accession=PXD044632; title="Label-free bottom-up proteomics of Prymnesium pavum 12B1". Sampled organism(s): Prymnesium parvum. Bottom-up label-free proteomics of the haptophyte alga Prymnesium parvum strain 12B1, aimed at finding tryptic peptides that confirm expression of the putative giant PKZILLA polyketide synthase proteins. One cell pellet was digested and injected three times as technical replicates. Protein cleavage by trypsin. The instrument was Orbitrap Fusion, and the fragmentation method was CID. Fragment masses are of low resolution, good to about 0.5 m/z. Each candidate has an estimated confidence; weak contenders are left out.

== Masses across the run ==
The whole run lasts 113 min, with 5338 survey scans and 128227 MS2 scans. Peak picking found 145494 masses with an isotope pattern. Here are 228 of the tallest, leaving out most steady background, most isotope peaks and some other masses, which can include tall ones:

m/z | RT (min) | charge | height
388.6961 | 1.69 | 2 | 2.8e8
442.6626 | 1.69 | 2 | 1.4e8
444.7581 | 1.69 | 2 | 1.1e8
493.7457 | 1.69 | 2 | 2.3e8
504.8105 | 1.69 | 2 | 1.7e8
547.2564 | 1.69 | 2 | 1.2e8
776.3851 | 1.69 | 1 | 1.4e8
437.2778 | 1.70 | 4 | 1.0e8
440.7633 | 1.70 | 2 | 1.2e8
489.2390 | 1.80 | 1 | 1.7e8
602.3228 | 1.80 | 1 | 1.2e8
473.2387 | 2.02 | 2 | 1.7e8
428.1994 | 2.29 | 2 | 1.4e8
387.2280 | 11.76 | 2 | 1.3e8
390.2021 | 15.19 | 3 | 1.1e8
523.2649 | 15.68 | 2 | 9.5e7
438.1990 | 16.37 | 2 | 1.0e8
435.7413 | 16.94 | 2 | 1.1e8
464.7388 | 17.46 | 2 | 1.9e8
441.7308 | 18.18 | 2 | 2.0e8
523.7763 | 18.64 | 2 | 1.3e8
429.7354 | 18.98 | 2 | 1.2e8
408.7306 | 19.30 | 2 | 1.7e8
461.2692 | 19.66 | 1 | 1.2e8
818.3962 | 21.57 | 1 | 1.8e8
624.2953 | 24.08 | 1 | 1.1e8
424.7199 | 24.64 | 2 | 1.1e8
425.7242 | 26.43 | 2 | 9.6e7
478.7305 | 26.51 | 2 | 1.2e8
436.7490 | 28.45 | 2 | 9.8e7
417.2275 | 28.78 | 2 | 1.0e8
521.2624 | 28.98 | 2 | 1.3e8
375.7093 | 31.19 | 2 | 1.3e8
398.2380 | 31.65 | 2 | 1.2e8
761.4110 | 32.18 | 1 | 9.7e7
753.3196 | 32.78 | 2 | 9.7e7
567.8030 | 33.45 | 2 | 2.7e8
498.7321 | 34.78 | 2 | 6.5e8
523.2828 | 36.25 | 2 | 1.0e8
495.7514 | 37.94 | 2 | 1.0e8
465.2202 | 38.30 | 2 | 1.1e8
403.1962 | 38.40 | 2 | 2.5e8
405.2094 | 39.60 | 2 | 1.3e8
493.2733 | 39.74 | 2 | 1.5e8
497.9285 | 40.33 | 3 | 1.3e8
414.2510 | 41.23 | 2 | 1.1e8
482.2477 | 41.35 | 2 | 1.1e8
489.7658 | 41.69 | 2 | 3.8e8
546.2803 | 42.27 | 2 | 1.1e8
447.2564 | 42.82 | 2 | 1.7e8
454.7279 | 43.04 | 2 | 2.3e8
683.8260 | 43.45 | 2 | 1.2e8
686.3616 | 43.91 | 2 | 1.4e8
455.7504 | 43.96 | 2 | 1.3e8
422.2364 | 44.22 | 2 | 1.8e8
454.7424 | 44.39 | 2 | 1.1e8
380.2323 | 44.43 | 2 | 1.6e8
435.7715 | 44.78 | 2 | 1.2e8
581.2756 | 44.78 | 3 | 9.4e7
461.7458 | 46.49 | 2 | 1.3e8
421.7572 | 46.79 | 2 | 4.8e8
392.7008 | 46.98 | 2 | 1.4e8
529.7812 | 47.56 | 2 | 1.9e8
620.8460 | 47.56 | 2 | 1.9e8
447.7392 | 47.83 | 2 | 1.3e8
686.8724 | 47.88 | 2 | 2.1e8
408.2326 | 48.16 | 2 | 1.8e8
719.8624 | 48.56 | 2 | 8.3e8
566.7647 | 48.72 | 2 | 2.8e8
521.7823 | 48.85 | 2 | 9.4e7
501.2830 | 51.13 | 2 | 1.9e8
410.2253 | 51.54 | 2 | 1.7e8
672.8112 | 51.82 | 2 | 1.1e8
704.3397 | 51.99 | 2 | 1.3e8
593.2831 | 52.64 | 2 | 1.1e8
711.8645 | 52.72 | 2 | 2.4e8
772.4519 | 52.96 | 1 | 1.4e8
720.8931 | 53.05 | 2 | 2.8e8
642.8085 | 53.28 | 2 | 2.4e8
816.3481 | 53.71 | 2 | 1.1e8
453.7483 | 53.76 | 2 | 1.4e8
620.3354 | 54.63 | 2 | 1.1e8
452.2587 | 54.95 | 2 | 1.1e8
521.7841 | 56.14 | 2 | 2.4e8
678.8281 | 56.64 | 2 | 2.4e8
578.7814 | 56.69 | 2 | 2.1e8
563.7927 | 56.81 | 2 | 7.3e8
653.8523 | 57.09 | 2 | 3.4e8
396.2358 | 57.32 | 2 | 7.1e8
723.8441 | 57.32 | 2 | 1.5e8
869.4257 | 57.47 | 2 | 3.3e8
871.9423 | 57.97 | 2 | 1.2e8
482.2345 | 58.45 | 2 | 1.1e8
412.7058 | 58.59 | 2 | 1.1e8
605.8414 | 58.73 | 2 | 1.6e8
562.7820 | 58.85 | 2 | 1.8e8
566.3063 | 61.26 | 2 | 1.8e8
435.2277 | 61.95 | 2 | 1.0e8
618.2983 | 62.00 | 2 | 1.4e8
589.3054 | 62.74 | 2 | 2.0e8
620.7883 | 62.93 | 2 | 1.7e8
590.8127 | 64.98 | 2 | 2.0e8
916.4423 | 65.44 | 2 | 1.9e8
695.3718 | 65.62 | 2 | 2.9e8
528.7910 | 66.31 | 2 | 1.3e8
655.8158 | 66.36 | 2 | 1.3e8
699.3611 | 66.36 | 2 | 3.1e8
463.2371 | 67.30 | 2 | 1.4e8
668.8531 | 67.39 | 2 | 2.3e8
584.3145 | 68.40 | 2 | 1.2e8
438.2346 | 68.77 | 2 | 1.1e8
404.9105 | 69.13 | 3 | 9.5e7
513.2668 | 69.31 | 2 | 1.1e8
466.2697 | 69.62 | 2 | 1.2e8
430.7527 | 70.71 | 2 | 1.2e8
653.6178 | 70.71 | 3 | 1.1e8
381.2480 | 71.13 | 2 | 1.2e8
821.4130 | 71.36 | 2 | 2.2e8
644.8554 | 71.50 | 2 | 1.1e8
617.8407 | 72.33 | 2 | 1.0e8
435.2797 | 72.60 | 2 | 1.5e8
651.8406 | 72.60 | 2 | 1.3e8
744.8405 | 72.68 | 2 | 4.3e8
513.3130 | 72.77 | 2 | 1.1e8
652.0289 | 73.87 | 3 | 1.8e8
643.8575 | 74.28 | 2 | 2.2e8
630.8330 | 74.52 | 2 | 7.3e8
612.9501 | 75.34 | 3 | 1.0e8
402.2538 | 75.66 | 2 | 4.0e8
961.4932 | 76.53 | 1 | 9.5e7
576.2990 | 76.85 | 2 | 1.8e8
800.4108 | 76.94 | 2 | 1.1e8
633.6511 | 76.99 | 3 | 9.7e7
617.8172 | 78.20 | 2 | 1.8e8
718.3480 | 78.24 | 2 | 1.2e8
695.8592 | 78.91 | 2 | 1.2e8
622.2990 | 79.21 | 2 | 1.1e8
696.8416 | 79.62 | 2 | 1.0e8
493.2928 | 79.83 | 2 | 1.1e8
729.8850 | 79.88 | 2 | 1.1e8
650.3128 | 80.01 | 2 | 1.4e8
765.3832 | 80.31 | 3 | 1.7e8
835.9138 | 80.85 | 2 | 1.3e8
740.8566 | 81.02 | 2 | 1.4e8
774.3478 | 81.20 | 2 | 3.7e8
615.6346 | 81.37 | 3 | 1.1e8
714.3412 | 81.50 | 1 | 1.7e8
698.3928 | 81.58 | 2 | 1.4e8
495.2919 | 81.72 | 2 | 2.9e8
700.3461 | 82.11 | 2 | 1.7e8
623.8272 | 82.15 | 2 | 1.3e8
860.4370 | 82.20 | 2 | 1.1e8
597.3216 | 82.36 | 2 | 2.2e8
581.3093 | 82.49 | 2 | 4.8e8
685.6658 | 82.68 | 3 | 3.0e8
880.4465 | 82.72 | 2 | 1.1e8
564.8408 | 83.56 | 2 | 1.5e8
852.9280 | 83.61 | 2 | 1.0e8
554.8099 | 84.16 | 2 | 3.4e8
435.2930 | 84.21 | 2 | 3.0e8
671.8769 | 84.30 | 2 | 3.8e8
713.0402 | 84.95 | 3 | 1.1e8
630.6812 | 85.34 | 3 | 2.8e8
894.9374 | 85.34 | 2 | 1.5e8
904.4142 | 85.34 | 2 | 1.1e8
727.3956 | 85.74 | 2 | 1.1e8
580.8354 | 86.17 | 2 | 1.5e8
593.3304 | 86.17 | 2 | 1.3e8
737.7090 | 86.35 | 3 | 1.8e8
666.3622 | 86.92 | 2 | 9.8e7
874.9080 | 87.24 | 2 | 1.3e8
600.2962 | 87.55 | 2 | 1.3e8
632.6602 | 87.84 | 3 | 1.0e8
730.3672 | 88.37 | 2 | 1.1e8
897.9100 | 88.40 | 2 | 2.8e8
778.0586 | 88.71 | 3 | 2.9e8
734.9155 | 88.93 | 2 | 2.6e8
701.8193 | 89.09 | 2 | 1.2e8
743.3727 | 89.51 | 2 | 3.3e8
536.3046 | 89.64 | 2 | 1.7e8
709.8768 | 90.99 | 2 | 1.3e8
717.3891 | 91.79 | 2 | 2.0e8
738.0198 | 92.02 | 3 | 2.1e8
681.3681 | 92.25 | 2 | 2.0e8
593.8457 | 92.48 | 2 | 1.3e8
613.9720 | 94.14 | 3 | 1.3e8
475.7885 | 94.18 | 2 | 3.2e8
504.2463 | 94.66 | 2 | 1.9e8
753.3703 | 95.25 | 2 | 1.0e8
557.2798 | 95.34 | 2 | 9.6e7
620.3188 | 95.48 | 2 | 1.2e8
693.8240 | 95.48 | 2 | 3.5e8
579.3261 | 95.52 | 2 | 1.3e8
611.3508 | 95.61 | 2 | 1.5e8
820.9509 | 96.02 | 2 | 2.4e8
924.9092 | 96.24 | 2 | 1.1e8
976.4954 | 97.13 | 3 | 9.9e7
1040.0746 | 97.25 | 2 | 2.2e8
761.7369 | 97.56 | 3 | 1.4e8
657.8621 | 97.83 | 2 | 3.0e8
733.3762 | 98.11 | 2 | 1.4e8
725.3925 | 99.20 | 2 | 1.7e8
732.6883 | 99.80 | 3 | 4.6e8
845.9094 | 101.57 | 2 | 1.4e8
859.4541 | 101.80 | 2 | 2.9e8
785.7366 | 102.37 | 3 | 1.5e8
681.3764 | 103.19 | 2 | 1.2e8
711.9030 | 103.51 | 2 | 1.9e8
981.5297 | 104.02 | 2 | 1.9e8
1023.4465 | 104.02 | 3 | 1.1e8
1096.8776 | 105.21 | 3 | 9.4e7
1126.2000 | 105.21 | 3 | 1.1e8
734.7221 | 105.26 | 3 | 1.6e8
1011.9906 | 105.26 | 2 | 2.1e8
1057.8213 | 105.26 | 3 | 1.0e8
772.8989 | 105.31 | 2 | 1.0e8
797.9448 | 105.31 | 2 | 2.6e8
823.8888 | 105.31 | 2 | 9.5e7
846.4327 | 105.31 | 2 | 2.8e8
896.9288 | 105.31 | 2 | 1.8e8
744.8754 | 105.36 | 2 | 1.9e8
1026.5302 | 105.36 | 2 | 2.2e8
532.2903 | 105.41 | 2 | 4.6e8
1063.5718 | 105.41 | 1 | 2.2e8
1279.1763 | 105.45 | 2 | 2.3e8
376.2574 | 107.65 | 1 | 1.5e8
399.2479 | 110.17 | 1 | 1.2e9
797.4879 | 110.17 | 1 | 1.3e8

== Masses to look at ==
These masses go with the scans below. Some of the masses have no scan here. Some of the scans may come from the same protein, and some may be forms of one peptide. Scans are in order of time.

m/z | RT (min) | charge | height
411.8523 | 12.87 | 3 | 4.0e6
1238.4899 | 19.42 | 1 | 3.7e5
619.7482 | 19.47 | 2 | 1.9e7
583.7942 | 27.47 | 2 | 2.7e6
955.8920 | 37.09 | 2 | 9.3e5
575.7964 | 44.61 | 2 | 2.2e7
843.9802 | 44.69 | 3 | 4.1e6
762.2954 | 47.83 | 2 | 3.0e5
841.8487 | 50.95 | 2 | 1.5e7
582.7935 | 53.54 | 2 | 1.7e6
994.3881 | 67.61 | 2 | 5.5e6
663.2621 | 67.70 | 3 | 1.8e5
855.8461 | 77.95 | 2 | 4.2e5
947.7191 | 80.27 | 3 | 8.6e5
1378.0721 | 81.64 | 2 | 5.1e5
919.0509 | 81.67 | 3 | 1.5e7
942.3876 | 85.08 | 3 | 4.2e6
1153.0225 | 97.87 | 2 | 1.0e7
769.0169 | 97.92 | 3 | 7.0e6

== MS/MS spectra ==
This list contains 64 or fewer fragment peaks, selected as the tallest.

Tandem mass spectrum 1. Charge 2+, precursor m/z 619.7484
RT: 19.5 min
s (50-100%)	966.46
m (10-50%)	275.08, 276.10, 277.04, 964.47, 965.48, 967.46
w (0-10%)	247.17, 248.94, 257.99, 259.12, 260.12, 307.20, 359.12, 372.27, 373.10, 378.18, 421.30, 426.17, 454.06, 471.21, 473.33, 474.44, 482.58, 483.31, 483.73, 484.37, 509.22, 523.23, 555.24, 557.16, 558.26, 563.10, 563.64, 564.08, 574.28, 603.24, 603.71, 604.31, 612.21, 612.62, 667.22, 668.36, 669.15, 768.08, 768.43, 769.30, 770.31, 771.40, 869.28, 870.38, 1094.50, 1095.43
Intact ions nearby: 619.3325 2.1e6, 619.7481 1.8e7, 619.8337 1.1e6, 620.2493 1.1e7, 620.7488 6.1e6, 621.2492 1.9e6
Call: NC(cam)PVTC(cam)EAC(cam)K (0.99)
Marked peaks: 247.17 is a2, 257.99 is b2-17, 275.08 is b2, 454.06 is b4-17, 471.21 is b4, 667.22 is y5, 768.43 is y6, 964.47 is y8

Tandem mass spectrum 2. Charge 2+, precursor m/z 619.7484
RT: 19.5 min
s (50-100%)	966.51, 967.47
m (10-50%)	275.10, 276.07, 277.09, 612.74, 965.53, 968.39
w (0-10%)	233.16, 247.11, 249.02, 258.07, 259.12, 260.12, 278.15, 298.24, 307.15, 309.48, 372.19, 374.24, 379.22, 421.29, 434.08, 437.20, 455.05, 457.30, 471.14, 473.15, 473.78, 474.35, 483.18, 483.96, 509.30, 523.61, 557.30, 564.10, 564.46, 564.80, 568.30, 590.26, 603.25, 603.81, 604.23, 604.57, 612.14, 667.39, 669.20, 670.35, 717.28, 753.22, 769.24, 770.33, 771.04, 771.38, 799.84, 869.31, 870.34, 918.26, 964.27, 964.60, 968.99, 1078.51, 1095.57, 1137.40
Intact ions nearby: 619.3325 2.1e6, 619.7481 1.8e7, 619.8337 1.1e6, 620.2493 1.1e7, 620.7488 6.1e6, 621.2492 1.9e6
The same precursor as scan 1 and at about the same time. Shared peaks include scan 1's b2, b4, y5 and y8.
Call: NC(cam)PVTC(cam)EAC(cam)K (0.90)
Marked peaks: 247.11 is a2, 258.07 is b2-17, 275.10 is b2, 471.14 is b4, 667.39 is y5, 964.60 is y8

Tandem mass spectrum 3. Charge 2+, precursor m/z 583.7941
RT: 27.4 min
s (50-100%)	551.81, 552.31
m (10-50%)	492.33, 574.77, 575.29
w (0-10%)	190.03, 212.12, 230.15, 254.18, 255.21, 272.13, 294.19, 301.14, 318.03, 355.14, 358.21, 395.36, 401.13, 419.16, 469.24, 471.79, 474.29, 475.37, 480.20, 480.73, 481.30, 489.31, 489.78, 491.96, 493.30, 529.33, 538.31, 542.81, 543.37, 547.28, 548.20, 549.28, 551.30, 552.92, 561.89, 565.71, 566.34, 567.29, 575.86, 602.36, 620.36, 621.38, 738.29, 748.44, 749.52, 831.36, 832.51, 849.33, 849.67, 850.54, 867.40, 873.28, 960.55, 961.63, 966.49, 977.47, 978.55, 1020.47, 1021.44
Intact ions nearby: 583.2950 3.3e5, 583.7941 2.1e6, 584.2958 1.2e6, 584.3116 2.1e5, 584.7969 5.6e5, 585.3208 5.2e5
Call: (ac)-M(ox)QTQKPTFK (0.99)
Marked peaks: 190.03 is b1, 294.19 is y2, 318.03 is b2, 401.13 is b3-18, 419.16 is b3, 474.29 is y4-18, 489.31 is y8^2, 492.33 is y4, 493.30 is y4+i, 529.33 is b4-18, 574.77 is precursor-18^2, 602.36 is y5-18, 620.36 is y5, 621.38 is y5+i, 748.44 is y6, 749.52 is y6+i, 960.55 is y8-17, 961.63 is y8-17+i, 977.47 is y8, 978.55 is y8+i, 1020.47 is b8

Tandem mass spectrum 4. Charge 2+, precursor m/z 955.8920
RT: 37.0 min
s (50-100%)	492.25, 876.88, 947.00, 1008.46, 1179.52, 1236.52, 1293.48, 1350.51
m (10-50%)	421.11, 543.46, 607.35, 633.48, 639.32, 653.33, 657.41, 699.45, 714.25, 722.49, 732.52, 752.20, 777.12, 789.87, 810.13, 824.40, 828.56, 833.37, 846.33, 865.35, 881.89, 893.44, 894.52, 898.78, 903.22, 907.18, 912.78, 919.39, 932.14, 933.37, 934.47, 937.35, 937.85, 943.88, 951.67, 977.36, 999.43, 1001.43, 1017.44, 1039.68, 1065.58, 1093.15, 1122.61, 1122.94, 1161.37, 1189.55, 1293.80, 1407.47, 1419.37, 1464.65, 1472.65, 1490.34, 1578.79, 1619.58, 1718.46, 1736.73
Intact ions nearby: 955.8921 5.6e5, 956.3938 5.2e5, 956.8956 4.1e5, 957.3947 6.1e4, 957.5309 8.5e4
Call: SASSGGGGGGGGGGGGGDDDAFVR (0.99)
Marked peaks: 421.11 is y3, 492.25 is y4, 607.35 is y5, 657.41 is b10-18, 714.25 is b11-18, 722.49 is y6, 732.52 is b11, 789.87 is y20^2, 833.37 is y21^2, 846.33 is b13, 876.88 is y22^2, 894.52 is y8, 903.22 is b14, 934.47 is y9-17, 947.00 is precursor-18^2, 951.67 is y9, 999.43 is b16-18, 1008.46 is y10, 1017.44 is b16, 1065.58 is y11, 1122.61 is y12, 1179.52 is y13, 1189.55 is b18, 1236.52 is y14, 1293.48 is y15, 1350.51 is y16, 1407.47 is y17, 1419.37 is b20, 1464.65 is y18, 1472.65 is b21-18, 1578.79 is y20, 1619.58 is b22-18, 1736.73 is b23

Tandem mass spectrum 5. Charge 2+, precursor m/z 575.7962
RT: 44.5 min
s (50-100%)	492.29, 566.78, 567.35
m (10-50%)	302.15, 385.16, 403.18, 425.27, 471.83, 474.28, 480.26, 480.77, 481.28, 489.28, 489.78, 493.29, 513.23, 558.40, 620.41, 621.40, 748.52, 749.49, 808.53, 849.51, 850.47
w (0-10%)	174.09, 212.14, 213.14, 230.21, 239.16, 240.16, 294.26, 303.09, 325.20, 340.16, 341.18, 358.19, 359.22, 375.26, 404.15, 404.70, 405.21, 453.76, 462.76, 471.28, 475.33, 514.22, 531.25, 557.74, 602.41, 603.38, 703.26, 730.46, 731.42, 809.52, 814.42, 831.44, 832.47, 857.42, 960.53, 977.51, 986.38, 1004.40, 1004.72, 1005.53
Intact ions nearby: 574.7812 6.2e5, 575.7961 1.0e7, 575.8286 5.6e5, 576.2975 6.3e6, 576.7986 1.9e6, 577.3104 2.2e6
Against scan 3, this peptide measures about 16.00 Da lighter. Recurring here: that scan's y2, y4, y5, y6, y8 and y8^2. Moved by the same mass: scan 3's b1 to 174.09, b2 to 302.15, b3 to 403.18, b8 to 1004.40.
Call: (ac)-MQTQKPTFK (0.99)
Marked peaks: 174.09 is b1, 294.26 is y2, 302.15 is b2, 385.16 is b3-18, 403.18 is b3, 404.15 is b3+i, 425.27 is y7^2, 474.28 is y4-18, 480.26 is y8-18^2, 489.28 is y8^2, 492.29 is y4, 493.29 is y4+i, 513.23 is b4-18, 531.25 is b4, 566.78 is precursor-18^2, 602.41 is y5-18, 620.41 is y5, 621.40 is y5+i, 730.46 is y6-18, 731.42 is y6-17, 748.52 is y6, 749.49 is y6+i, 831.44 is y7-18, 849.51 is y7, 850.47 is y7+i, 857.42 is b7, 960.53 is y8-17, 977.51 is y8, 1004.40 is b8

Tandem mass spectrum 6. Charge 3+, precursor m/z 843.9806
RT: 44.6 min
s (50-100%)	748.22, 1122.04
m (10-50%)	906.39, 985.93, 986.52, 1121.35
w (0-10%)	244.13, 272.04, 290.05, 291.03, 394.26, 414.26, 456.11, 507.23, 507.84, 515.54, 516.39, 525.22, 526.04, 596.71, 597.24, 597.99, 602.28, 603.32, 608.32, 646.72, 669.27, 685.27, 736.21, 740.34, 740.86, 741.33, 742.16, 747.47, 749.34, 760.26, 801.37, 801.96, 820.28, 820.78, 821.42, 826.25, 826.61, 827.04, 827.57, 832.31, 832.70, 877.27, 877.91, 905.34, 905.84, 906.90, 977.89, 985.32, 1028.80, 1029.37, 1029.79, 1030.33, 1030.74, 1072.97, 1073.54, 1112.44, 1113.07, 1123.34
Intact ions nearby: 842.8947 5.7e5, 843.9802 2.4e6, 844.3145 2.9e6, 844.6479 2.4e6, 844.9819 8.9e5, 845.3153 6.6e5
Call: EC(cam)PSSC(cam)GLC(cam)STVC(cam)QDHEESC(cam)K (0.90)
Marked peaks: 272.04 is b2-18, 290.05 is b2, 456.11 is b4-18, 740.34 is y12^2, 820.28 is y13^2, 905.34 is y15^2, 1121.35 is y19^2

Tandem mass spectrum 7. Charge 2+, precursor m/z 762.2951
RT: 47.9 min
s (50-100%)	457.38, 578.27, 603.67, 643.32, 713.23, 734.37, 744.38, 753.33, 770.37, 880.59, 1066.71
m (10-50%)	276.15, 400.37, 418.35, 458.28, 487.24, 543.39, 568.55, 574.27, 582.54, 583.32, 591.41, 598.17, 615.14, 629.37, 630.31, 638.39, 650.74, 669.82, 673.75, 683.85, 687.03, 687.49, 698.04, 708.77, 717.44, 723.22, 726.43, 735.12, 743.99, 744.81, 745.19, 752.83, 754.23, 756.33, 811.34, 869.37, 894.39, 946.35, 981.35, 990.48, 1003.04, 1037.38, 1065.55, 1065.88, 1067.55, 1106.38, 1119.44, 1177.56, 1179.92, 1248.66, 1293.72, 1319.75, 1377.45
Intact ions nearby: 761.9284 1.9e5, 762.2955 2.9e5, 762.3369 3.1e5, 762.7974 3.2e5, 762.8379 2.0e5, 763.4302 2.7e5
Call: (fo)-EC(cam)PQSC(cam)GVC(cam)DGVK (0.90)
Marked peaks: 418.35 is y4, 578.27 is y5, 603.67 is y11^2, 630.31 is b5, 683.85 is y12^2, 734.37 is y7, 753.33 is precursor-18^2, 894.39 is y8, 946.35 is b8, 981.35 is y9, 1106.38 is b9, 1377.45 is b12

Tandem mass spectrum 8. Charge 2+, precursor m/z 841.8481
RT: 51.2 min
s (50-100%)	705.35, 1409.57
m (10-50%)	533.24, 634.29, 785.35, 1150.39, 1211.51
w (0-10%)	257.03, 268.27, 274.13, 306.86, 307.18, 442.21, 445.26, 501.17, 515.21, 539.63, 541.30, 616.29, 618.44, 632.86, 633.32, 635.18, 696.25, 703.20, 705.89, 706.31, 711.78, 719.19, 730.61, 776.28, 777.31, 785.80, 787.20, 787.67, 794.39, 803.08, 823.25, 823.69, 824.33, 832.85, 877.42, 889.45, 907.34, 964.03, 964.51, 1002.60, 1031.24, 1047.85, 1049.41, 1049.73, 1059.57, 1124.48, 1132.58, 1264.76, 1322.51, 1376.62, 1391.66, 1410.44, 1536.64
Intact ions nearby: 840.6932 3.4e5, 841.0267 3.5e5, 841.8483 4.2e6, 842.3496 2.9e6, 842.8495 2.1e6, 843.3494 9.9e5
Call: IC(cam)PTSC(cam)GLC(cam)TPEC(cam)K (0.99)
Marked peaks: 274.13 is b2, 307.18 is y2, 533.24 is y4, 634.29 is y5, 635.18 is y5+i, 696.25 is y12-18^2, 705.35 is y12^2, 785.35 is y13^2, 794.39 is y6, 832.85 is precursor-18^2, 964.51 is y8, 1049.41 is b9, 1124.48 is y9, 1132.58 is b10-18, 1150.39 is b10, 1211.51 is y10, 1376.62 is b12, 1391.66 is y12-18, 1409.57 is y12, 1410.44 is y12+i, 1536.64 is b13

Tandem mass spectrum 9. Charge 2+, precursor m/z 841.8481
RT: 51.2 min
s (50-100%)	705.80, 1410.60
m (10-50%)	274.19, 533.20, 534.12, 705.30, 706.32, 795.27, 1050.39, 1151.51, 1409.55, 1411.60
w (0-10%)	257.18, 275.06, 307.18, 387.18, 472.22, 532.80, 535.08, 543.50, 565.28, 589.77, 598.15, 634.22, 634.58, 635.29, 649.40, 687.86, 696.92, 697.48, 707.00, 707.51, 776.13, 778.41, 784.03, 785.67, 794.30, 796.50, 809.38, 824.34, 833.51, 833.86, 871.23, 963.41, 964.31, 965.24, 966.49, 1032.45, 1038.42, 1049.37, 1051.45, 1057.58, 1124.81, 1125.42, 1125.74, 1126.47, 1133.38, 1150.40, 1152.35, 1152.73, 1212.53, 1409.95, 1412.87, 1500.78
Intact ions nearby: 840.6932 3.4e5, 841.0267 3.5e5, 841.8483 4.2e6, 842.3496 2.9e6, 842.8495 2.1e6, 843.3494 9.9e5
The same precursor as scan 8 and at about the same time. The peaks in common include that scan's b10, y2, y4, y5, y6, y8, y12 and y12^2.
Call: IC(cam)PTSC(cam)GLC(cam)TPEC(cam)K (0.99)
Marked peaks: 274.19 is b2, 307.18 is y2, 472.22 is b4, 533.20 is y4, 634.22 is y5, 705.80 is y12^2, 794.30 is y6, 871.23 is b8-18, 964.31 is y8, 1049.37 is b9, 1150.40 is b10, 1409.55 is y12

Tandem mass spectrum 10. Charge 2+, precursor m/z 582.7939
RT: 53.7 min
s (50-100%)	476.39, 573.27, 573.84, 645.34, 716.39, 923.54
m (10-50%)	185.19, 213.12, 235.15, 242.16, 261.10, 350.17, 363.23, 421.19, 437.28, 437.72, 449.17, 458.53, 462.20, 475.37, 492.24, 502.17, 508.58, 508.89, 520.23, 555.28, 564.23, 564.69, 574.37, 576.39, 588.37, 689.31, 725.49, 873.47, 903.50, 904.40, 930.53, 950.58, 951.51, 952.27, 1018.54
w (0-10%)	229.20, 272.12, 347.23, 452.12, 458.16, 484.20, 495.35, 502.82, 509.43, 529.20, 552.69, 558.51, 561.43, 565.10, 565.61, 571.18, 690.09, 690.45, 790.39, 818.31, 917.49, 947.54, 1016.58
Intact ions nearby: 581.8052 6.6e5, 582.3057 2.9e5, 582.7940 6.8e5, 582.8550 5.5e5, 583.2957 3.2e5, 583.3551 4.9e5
Call: FSDVAGLQEAK (0.99)
Marked peaks: 235.15 is b2, 347.23 is y3, 350.17 is b3, 421.19 is a4, 449.17 is b4, 458.16 is y4-17, 475.37 is y4, 492.24 is a5, 502.17 is b5-18, 520.23 is b5, 573.84 is precursor-18^2, 588.37 is y5, 645.34 is y6, 716.39 is y7, 790.39 is a8, 818.31 is b8, 930.53 is y9, 947.54 is b9, 1018.54 is b10

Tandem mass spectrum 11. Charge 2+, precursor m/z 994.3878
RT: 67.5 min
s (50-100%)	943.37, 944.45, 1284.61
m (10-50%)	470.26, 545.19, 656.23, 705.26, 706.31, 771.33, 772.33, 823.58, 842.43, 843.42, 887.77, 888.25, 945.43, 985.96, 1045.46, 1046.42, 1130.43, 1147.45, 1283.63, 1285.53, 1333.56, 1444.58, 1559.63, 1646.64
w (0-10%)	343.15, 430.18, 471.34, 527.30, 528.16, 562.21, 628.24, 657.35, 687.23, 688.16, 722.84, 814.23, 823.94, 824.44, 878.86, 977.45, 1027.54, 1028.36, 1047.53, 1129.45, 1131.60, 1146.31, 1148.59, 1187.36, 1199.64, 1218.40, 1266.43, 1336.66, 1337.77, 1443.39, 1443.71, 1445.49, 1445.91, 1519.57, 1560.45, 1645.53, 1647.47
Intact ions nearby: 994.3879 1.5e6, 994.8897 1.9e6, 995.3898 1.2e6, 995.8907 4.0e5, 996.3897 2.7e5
Call: DVQSDC(cam)PGWTADGEC(cam)YK (0.99)
Marked peaks: 343.15 is b3, 430.18 is b4, 470.26 is y3, 471.34 is y3+i, 527.30 is b5-18, 545.19 is b5, 656.23 is y5, 657.35 is y5+i, 687.23 is b6-18, 705.26 is b6, 706.31 is b6+i, 771.33 is y6, 772.33 is y6+i, 823.58 is y14^2, 842.43 is y7, 887.77 is y15^2, 943.37 is y8, 1027.54 is b9-18, 1028.36 is b9-17, 1045.46 is b9, 1199.64 is b11-18, 1283.63 is y11, 1443.71 is y12, 1645.53 is y14

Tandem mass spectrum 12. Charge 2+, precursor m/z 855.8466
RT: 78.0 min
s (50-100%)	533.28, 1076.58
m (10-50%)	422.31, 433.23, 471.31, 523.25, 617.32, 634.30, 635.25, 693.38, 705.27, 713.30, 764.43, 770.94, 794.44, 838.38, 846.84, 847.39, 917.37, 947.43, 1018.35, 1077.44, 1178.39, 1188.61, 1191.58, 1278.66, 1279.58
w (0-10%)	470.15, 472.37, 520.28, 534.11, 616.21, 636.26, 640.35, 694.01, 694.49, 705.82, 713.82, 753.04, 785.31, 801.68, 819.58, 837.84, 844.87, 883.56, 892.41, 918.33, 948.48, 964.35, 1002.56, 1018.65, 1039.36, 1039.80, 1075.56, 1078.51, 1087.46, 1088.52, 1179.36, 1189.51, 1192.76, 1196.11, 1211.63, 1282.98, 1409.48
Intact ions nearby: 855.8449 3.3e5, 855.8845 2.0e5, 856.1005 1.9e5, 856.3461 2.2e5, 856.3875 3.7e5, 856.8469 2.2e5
Compared with scan 8, this peptide measures about 28.00 Da heavier. Recurring here: that scan's y4, y5, y6, y8, y10, y12, y12^2 and y13^2. Moved by the same mass: that scan's b10 to 1178.39.
Call: (fo)-IC(cam)PTSC(cam)GLC(cam)TPEC(cam)K (0.90)
Marked peaks: 533.28 is y4, 534.11 is y4+i, 616.21 is y5-18, 617.32 is y5-17, 634.30 is y5, 705.27 is y12^2, 785.31 is y13^2, 794.44 is y6, 846.84 is precursor-18^2, 917.37 is b8, 918.33 is b8+i, 947.43 is y8-17, 948.48 is y8-17+i, 964.35 is y8, 1178.39 is b10, 1179.36 is b10+i, 1211.63 is y10, 1409.48 is y12

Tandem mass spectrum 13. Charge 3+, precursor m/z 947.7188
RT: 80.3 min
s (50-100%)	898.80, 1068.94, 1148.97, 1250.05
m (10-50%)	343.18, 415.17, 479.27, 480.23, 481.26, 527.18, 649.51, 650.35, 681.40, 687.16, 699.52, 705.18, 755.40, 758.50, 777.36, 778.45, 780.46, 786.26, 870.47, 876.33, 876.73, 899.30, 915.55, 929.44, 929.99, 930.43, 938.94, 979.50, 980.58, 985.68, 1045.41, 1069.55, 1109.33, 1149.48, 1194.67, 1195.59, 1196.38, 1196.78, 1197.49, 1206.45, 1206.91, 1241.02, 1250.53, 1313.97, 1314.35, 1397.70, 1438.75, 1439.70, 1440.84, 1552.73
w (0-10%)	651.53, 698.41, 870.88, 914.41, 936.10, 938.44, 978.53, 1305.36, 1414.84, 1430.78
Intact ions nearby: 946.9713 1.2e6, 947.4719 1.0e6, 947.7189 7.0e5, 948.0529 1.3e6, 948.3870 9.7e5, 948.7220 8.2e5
Against scan 11, the neutral mass is about 853.37 Da heavier. The peaks in common include scan 11's b3, b6 and b9. Shifted by that mass, divided by the ion's charge: that scan's y14^2 to 1250.05 (y21^2 here), y15^2 to 1313.97 (y22^2 here).
Call: DVQSDC(cam)PGWTADGEC(cam)YKNPGFM(ox)YK (0.90)
Marked peaks: 343.18 is b3, 527.18 is b5-18, 687.16 is b6-18, 705.18 is b6, 755.40 is y12^2, 758.50 is y6, 876.73 is y22^3, 898.80 is y15^2, 985.68 is b17^2, 1045.41 is b9, 1068.94 is y18^2, 1148.97 is y19^2, 1206.45 is y20^2, 1250.05 is y21^2, 1313.97 is y22^2

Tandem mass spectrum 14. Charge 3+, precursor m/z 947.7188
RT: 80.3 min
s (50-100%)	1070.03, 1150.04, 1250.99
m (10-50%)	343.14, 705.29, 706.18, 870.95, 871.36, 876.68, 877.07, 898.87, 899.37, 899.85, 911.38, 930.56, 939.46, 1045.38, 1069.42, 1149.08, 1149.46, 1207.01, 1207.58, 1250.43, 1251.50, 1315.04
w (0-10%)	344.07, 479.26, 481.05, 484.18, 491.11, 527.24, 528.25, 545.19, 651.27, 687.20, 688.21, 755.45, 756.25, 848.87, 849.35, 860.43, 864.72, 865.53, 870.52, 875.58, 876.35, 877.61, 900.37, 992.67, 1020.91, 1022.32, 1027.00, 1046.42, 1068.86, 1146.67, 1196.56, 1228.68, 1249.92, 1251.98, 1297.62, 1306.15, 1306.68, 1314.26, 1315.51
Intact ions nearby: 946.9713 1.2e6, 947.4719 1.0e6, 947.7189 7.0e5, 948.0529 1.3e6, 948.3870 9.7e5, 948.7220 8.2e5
Same precursor as scan 13 and at about the same time. Recurring here: that scan's b6, b9, y12^2, y18^2, y19^2, y21^2, y22^2 and y22^3.
Call: DVQSDC(cam)PGWTADGEC(cam)YKNPGFM(ox)YK (0.90)
Marked peaks: 343.14 is b3, 527.24 is b5-18, 545.19 is b5, 687.20 is b6-18, 705.29 is b6, 755.45 is y12^2, 876.68 is y22^3, 899.37 is y15^2, 1045.38 is b9, 1046.42 is b9+i, 1069.42 is y18^2, 1149.46 is y19^2, 1250.43 is y21^2, 1314.26 is y22^2, 1315.51 is b12-17

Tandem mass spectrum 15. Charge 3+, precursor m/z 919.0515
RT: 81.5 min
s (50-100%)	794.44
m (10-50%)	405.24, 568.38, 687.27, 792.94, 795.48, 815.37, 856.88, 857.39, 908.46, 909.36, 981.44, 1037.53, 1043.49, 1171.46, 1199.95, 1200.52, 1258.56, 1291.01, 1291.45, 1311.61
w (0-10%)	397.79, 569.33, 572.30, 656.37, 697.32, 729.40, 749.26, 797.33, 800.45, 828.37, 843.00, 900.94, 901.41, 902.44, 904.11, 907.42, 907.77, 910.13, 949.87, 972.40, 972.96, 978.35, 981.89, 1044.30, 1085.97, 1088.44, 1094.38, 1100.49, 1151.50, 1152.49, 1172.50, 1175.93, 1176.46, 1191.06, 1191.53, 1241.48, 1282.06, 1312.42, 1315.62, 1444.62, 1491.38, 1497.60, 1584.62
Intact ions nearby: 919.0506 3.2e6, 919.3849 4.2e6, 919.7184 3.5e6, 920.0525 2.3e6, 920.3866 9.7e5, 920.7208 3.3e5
Call: DLKPDC(cam)AGWGASGEC(cam)NENPEYMVR (0.99)
Marked peaks: 397.79 is y6^2, 405.24 is y3, 568.38 is y4, 569.33 is b5, 656.37 is y10^2, 697.32 is y5, 729.40 is b6, 749.26 is y12^2, 792.94 is y13^2, 794.44 is y6, 795.48 is y6+i, 800.45 is b7, 828.37 is y14^2, 856.88 is y15^2, 857.39 is b8, 908.46 is y7, 909.36 is y7+i, 949.87 is y16^2, 972.40 is b18-18^2, 978.35 is y17^2, 981.44 is b18^2, 1037.53 is y8, 1043.49 is b9, 1044.30 is b9+i, 1100.49 is b10, 1151.50 is y9, 1152.49 is y9+i, 1171.46 is b11, 1172.50 is b11+i, 1175.93 is b21^2, 1191.06 is y21-18^2, 1199.95 is y21^2, 1258.56 is b12, 1282.06 is b23-18^2, 1291.45 is b23^2, 1311.61 is y10, 1312.42 is y10+i, 1315.62 is b13, 1444.62 is b14, 1497.60 is y12, 1584.62 is y13

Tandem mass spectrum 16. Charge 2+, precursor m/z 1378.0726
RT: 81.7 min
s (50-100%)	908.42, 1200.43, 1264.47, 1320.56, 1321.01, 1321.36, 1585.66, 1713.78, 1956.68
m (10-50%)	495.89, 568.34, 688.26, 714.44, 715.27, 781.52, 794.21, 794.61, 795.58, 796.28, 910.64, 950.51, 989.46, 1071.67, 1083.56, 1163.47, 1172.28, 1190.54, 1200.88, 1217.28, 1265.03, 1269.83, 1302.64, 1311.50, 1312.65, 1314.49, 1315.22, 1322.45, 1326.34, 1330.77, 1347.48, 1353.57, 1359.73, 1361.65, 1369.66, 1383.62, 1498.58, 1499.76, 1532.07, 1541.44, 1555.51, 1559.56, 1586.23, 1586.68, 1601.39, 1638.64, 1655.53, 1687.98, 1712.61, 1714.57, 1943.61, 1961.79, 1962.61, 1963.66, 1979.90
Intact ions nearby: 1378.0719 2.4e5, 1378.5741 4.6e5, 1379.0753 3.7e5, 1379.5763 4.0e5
The same neutral mass as scan 15, at another charge and at about the same time. Shared peaks include that scan's y4, y6, y7, y10 and y21^2.
Call: DLKPDC(cam)AGWGASGEC(cam)NENPEYMVR (0.90)
Marked peaks: 568.34 is y4, 794.61 is y6, 908.42 is y7, 1083.56 is b10-17, 1200.43 is y21^2, 1264.47 is y22^2, 1311.50 is y10, 1321.01 is y23^2, 1638.64 is y14-17, 1655.53 is y14, 1712.61 is y15, 1961.79 is b18

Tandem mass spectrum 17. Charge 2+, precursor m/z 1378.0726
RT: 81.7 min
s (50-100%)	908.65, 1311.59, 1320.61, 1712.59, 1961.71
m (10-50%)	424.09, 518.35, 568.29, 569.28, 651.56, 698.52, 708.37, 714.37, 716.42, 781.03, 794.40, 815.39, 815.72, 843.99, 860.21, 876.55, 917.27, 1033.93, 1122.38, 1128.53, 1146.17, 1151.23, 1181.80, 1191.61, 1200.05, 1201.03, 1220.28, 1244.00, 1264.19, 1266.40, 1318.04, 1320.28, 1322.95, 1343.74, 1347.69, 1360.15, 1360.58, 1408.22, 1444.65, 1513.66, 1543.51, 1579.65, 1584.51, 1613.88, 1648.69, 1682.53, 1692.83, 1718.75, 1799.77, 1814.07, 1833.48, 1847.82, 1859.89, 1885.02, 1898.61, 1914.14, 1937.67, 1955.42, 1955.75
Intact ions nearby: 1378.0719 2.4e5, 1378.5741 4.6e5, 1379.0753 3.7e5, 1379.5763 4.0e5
The same precursor as scan 16 and at about the same time. The peaks in common include scan 16's y4, y6, y7, y10, y15, y21^2, y22^2 and y23^2.
Call: DLKPDC(cam)AGWGASGEC(cam)NENPEYMVR (0.99)
Marked peaks: 568.29 is y4, 569.28 is b5, 794.40 is y6, 908.65 is y7, 1200.05 is y21^2, 1264.19 is y22^2, 1311.59 is y10, 1320.61 is y23^2, 1444.65 is b14, 1584.51 is y13, 1712.59 is y15, 1718.75 is b16, 1847.82 is b17, 1898.61 is y16, 1955.75 is y17, 1961.71 is b18

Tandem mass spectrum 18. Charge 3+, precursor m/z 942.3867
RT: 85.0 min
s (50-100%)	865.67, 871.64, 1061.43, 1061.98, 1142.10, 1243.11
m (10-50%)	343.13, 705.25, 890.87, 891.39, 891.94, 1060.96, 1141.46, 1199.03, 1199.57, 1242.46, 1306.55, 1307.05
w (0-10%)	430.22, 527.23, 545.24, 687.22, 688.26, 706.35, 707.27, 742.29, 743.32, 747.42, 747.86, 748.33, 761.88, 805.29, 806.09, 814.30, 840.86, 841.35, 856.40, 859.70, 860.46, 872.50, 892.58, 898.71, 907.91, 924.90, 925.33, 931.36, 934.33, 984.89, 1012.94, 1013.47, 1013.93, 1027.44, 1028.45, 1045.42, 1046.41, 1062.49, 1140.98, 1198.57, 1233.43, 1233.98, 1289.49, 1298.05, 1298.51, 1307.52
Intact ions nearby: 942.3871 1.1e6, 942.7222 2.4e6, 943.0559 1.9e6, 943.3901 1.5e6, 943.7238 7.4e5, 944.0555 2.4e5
Against scan 13, this peptide measures about 16.00 Da lighter. Shared peaks include scan 13's b3, b6 and b9. Moved by the same mass, divided by the ion's charge: scan 13's y6 to 742.29, y12^2 to 747.42, y15^2 to 890.87, y18^2 to 1061.43, y19^2 to 1141.46.
Call: DVQSDC(cam)PGWTADGEC(cam)YKNPGFMYK (0.99)
Marked peaks: 343.13 is b3, 430.22 is b4, 527.23 is b5-18, 545.24 is b5, 687.22 is b6-18, 705.25 is b6, 706.35 is b6+i, 742.29 is y6, 747.42 is y12^2, 841.35 is b8-18, 856.40 is y7, 890.87 is y15^2, 1027.44 is b9-18, 1045.42 is b9, 1061.43 is y18^2, 1141.46 is y19^2, 1198.57 is y20^2, 1199.57 is b11-18, 1242.46 is y21^2

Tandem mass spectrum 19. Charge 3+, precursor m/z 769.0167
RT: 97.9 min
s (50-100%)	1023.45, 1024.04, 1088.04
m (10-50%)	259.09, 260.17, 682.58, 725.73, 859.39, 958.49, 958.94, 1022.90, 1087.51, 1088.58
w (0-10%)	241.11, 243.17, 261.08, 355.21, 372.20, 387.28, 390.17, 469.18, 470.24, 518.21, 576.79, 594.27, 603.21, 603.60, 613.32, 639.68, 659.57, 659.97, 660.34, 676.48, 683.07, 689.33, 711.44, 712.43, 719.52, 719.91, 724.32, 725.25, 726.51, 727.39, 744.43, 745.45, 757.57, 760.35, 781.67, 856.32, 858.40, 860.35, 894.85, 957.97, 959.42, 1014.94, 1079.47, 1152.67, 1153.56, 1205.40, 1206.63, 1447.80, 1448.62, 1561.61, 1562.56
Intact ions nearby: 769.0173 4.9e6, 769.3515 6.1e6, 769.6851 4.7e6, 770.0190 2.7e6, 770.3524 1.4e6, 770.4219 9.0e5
Call: VC(cam)PATC(cam)GIC(cam)SVLENPEKEEL (0.99)
Marked peaks: 243.17 is y2-18, 372.20 is y3-18, 390.17 is y3, 518.21 is y4, 594.27 is b11-18^2, 659.97 is b12^2, 689.33 is b6, 727.39 is y6-17, 744.43 is y6, 858.40 is y7, 859.39 is b8, 860.35 is b8+i, 958.49 is b17^2, 1022.90 is b18^2, 1087.51 is b19^2, 1088.58 is b10-18, 1205.40 is b11, 1447.80 is b13, 1448.62 is b13+i, 1561.61 is b14

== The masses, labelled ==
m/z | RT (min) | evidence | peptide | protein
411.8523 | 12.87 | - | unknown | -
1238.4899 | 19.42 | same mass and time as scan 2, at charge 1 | NC(cam)PVTC(cam)EAC(cam)K | ShKT domain-containing protein (A0AB34JKS4)
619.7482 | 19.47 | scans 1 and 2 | NC(cam)PVTC(cam)EAC(cam)K | ShKT domain-containing protein (A0AB34JKS4)
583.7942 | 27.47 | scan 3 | (ac)-M(ox)QTQKPTFK | GTP-binding nuclear protein (A0AB34JPX6)
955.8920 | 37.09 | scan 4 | SASSGGGGGGGGGGGGGDDDAFVR | AAA+ ATPase domain-containing protein (A0AB34JW07)
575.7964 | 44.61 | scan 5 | (ac)-MQTQKPTFK | GTP-binding nuclear protein (A0AB34JPX6)
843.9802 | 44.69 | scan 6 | EC(cam)PSSC(cam)GLC(cam)STVC(cam)QDHEESC(cam)K | ShKT domain-containing protein (A0AB34JKS4)
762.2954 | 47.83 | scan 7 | (fo)-EC(cam)PQSC(cam)GVC(cam)DGVK | ShKT domain-containing protein (A0AB34JKS4)
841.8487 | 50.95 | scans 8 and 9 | IC(cam)PTSC(cam)GLC(cam)TPEC(cam)K | ShKT domain-containing protein (A0AB34JKS4)
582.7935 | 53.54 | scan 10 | FSDVAGLQEAK | AAA+ ATPase domain-containing protein (A0AB34JW07)
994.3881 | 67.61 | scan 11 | DVQSDC(cam)PGWTADGEC(cam)YK | ShKT domain-containing protein (A0AB34JKS4)
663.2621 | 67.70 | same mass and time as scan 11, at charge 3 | DVQSDC(cam)PGWTADGEC(cam)YK | ShKT domain-containing protein (A0AB34JKS4)
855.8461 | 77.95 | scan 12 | (fo)-IC(cam)PTSC(cam)GLC(cam)TPEC(cam)K | ShKT domain-containing protein (A0AB34JKS4)
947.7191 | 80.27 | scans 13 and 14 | DVQSDC(cam)PGWTADGEC(cam)YKNPGFM(ox)YK | ShKT domain-containing protein (A0AB34JKS4)
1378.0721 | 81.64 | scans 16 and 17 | DLKPDC(cam)AGWGASGEC(cam)NENPEYMVR | ShKT domain-containing protein (A0AB34JKS4)
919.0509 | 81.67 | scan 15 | DLKPDC(cam)AGWGASGEC(cam)NENPEYMVR | ShKT domain-containing protein (A0AB34JKS4)
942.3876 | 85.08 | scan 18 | DVQSDC(cam)PGWTADGEC(cam)YKNPGFMYK | ShKT domain-containing protein (A0AB34JKS4)
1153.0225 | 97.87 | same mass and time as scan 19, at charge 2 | VC(cam)PATC(cam)GIC(cam)SVLENPEKEEL | ShKT domain-containing protein (A0AB34JKS4)
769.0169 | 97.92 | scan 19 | VC(cam)PATC(cam)GIC(cam)SVLENPEKEEL | ShKT domain-containing protein (A0AB34JKS4)

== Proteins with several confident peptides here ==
- Scans 1, 2, 6, 7, 8, 9, 11, 12, 13, 14, 15, 16, 17, 18 and 19: 8 peptides of ShKT domain-containing protein (AB1Y20_021175, A0AB34JKS4). These scans cover residues 88-135, 140-176, 204-224 and 242-261 of its 261 residues.
- Scans 4 and 10: 2 peptides of AAA+ ATPase domain-containing protein (AB1Y20_020732, A0AB34JW07). These scans cover residues 74-97 and 278-288 of its 740 residues.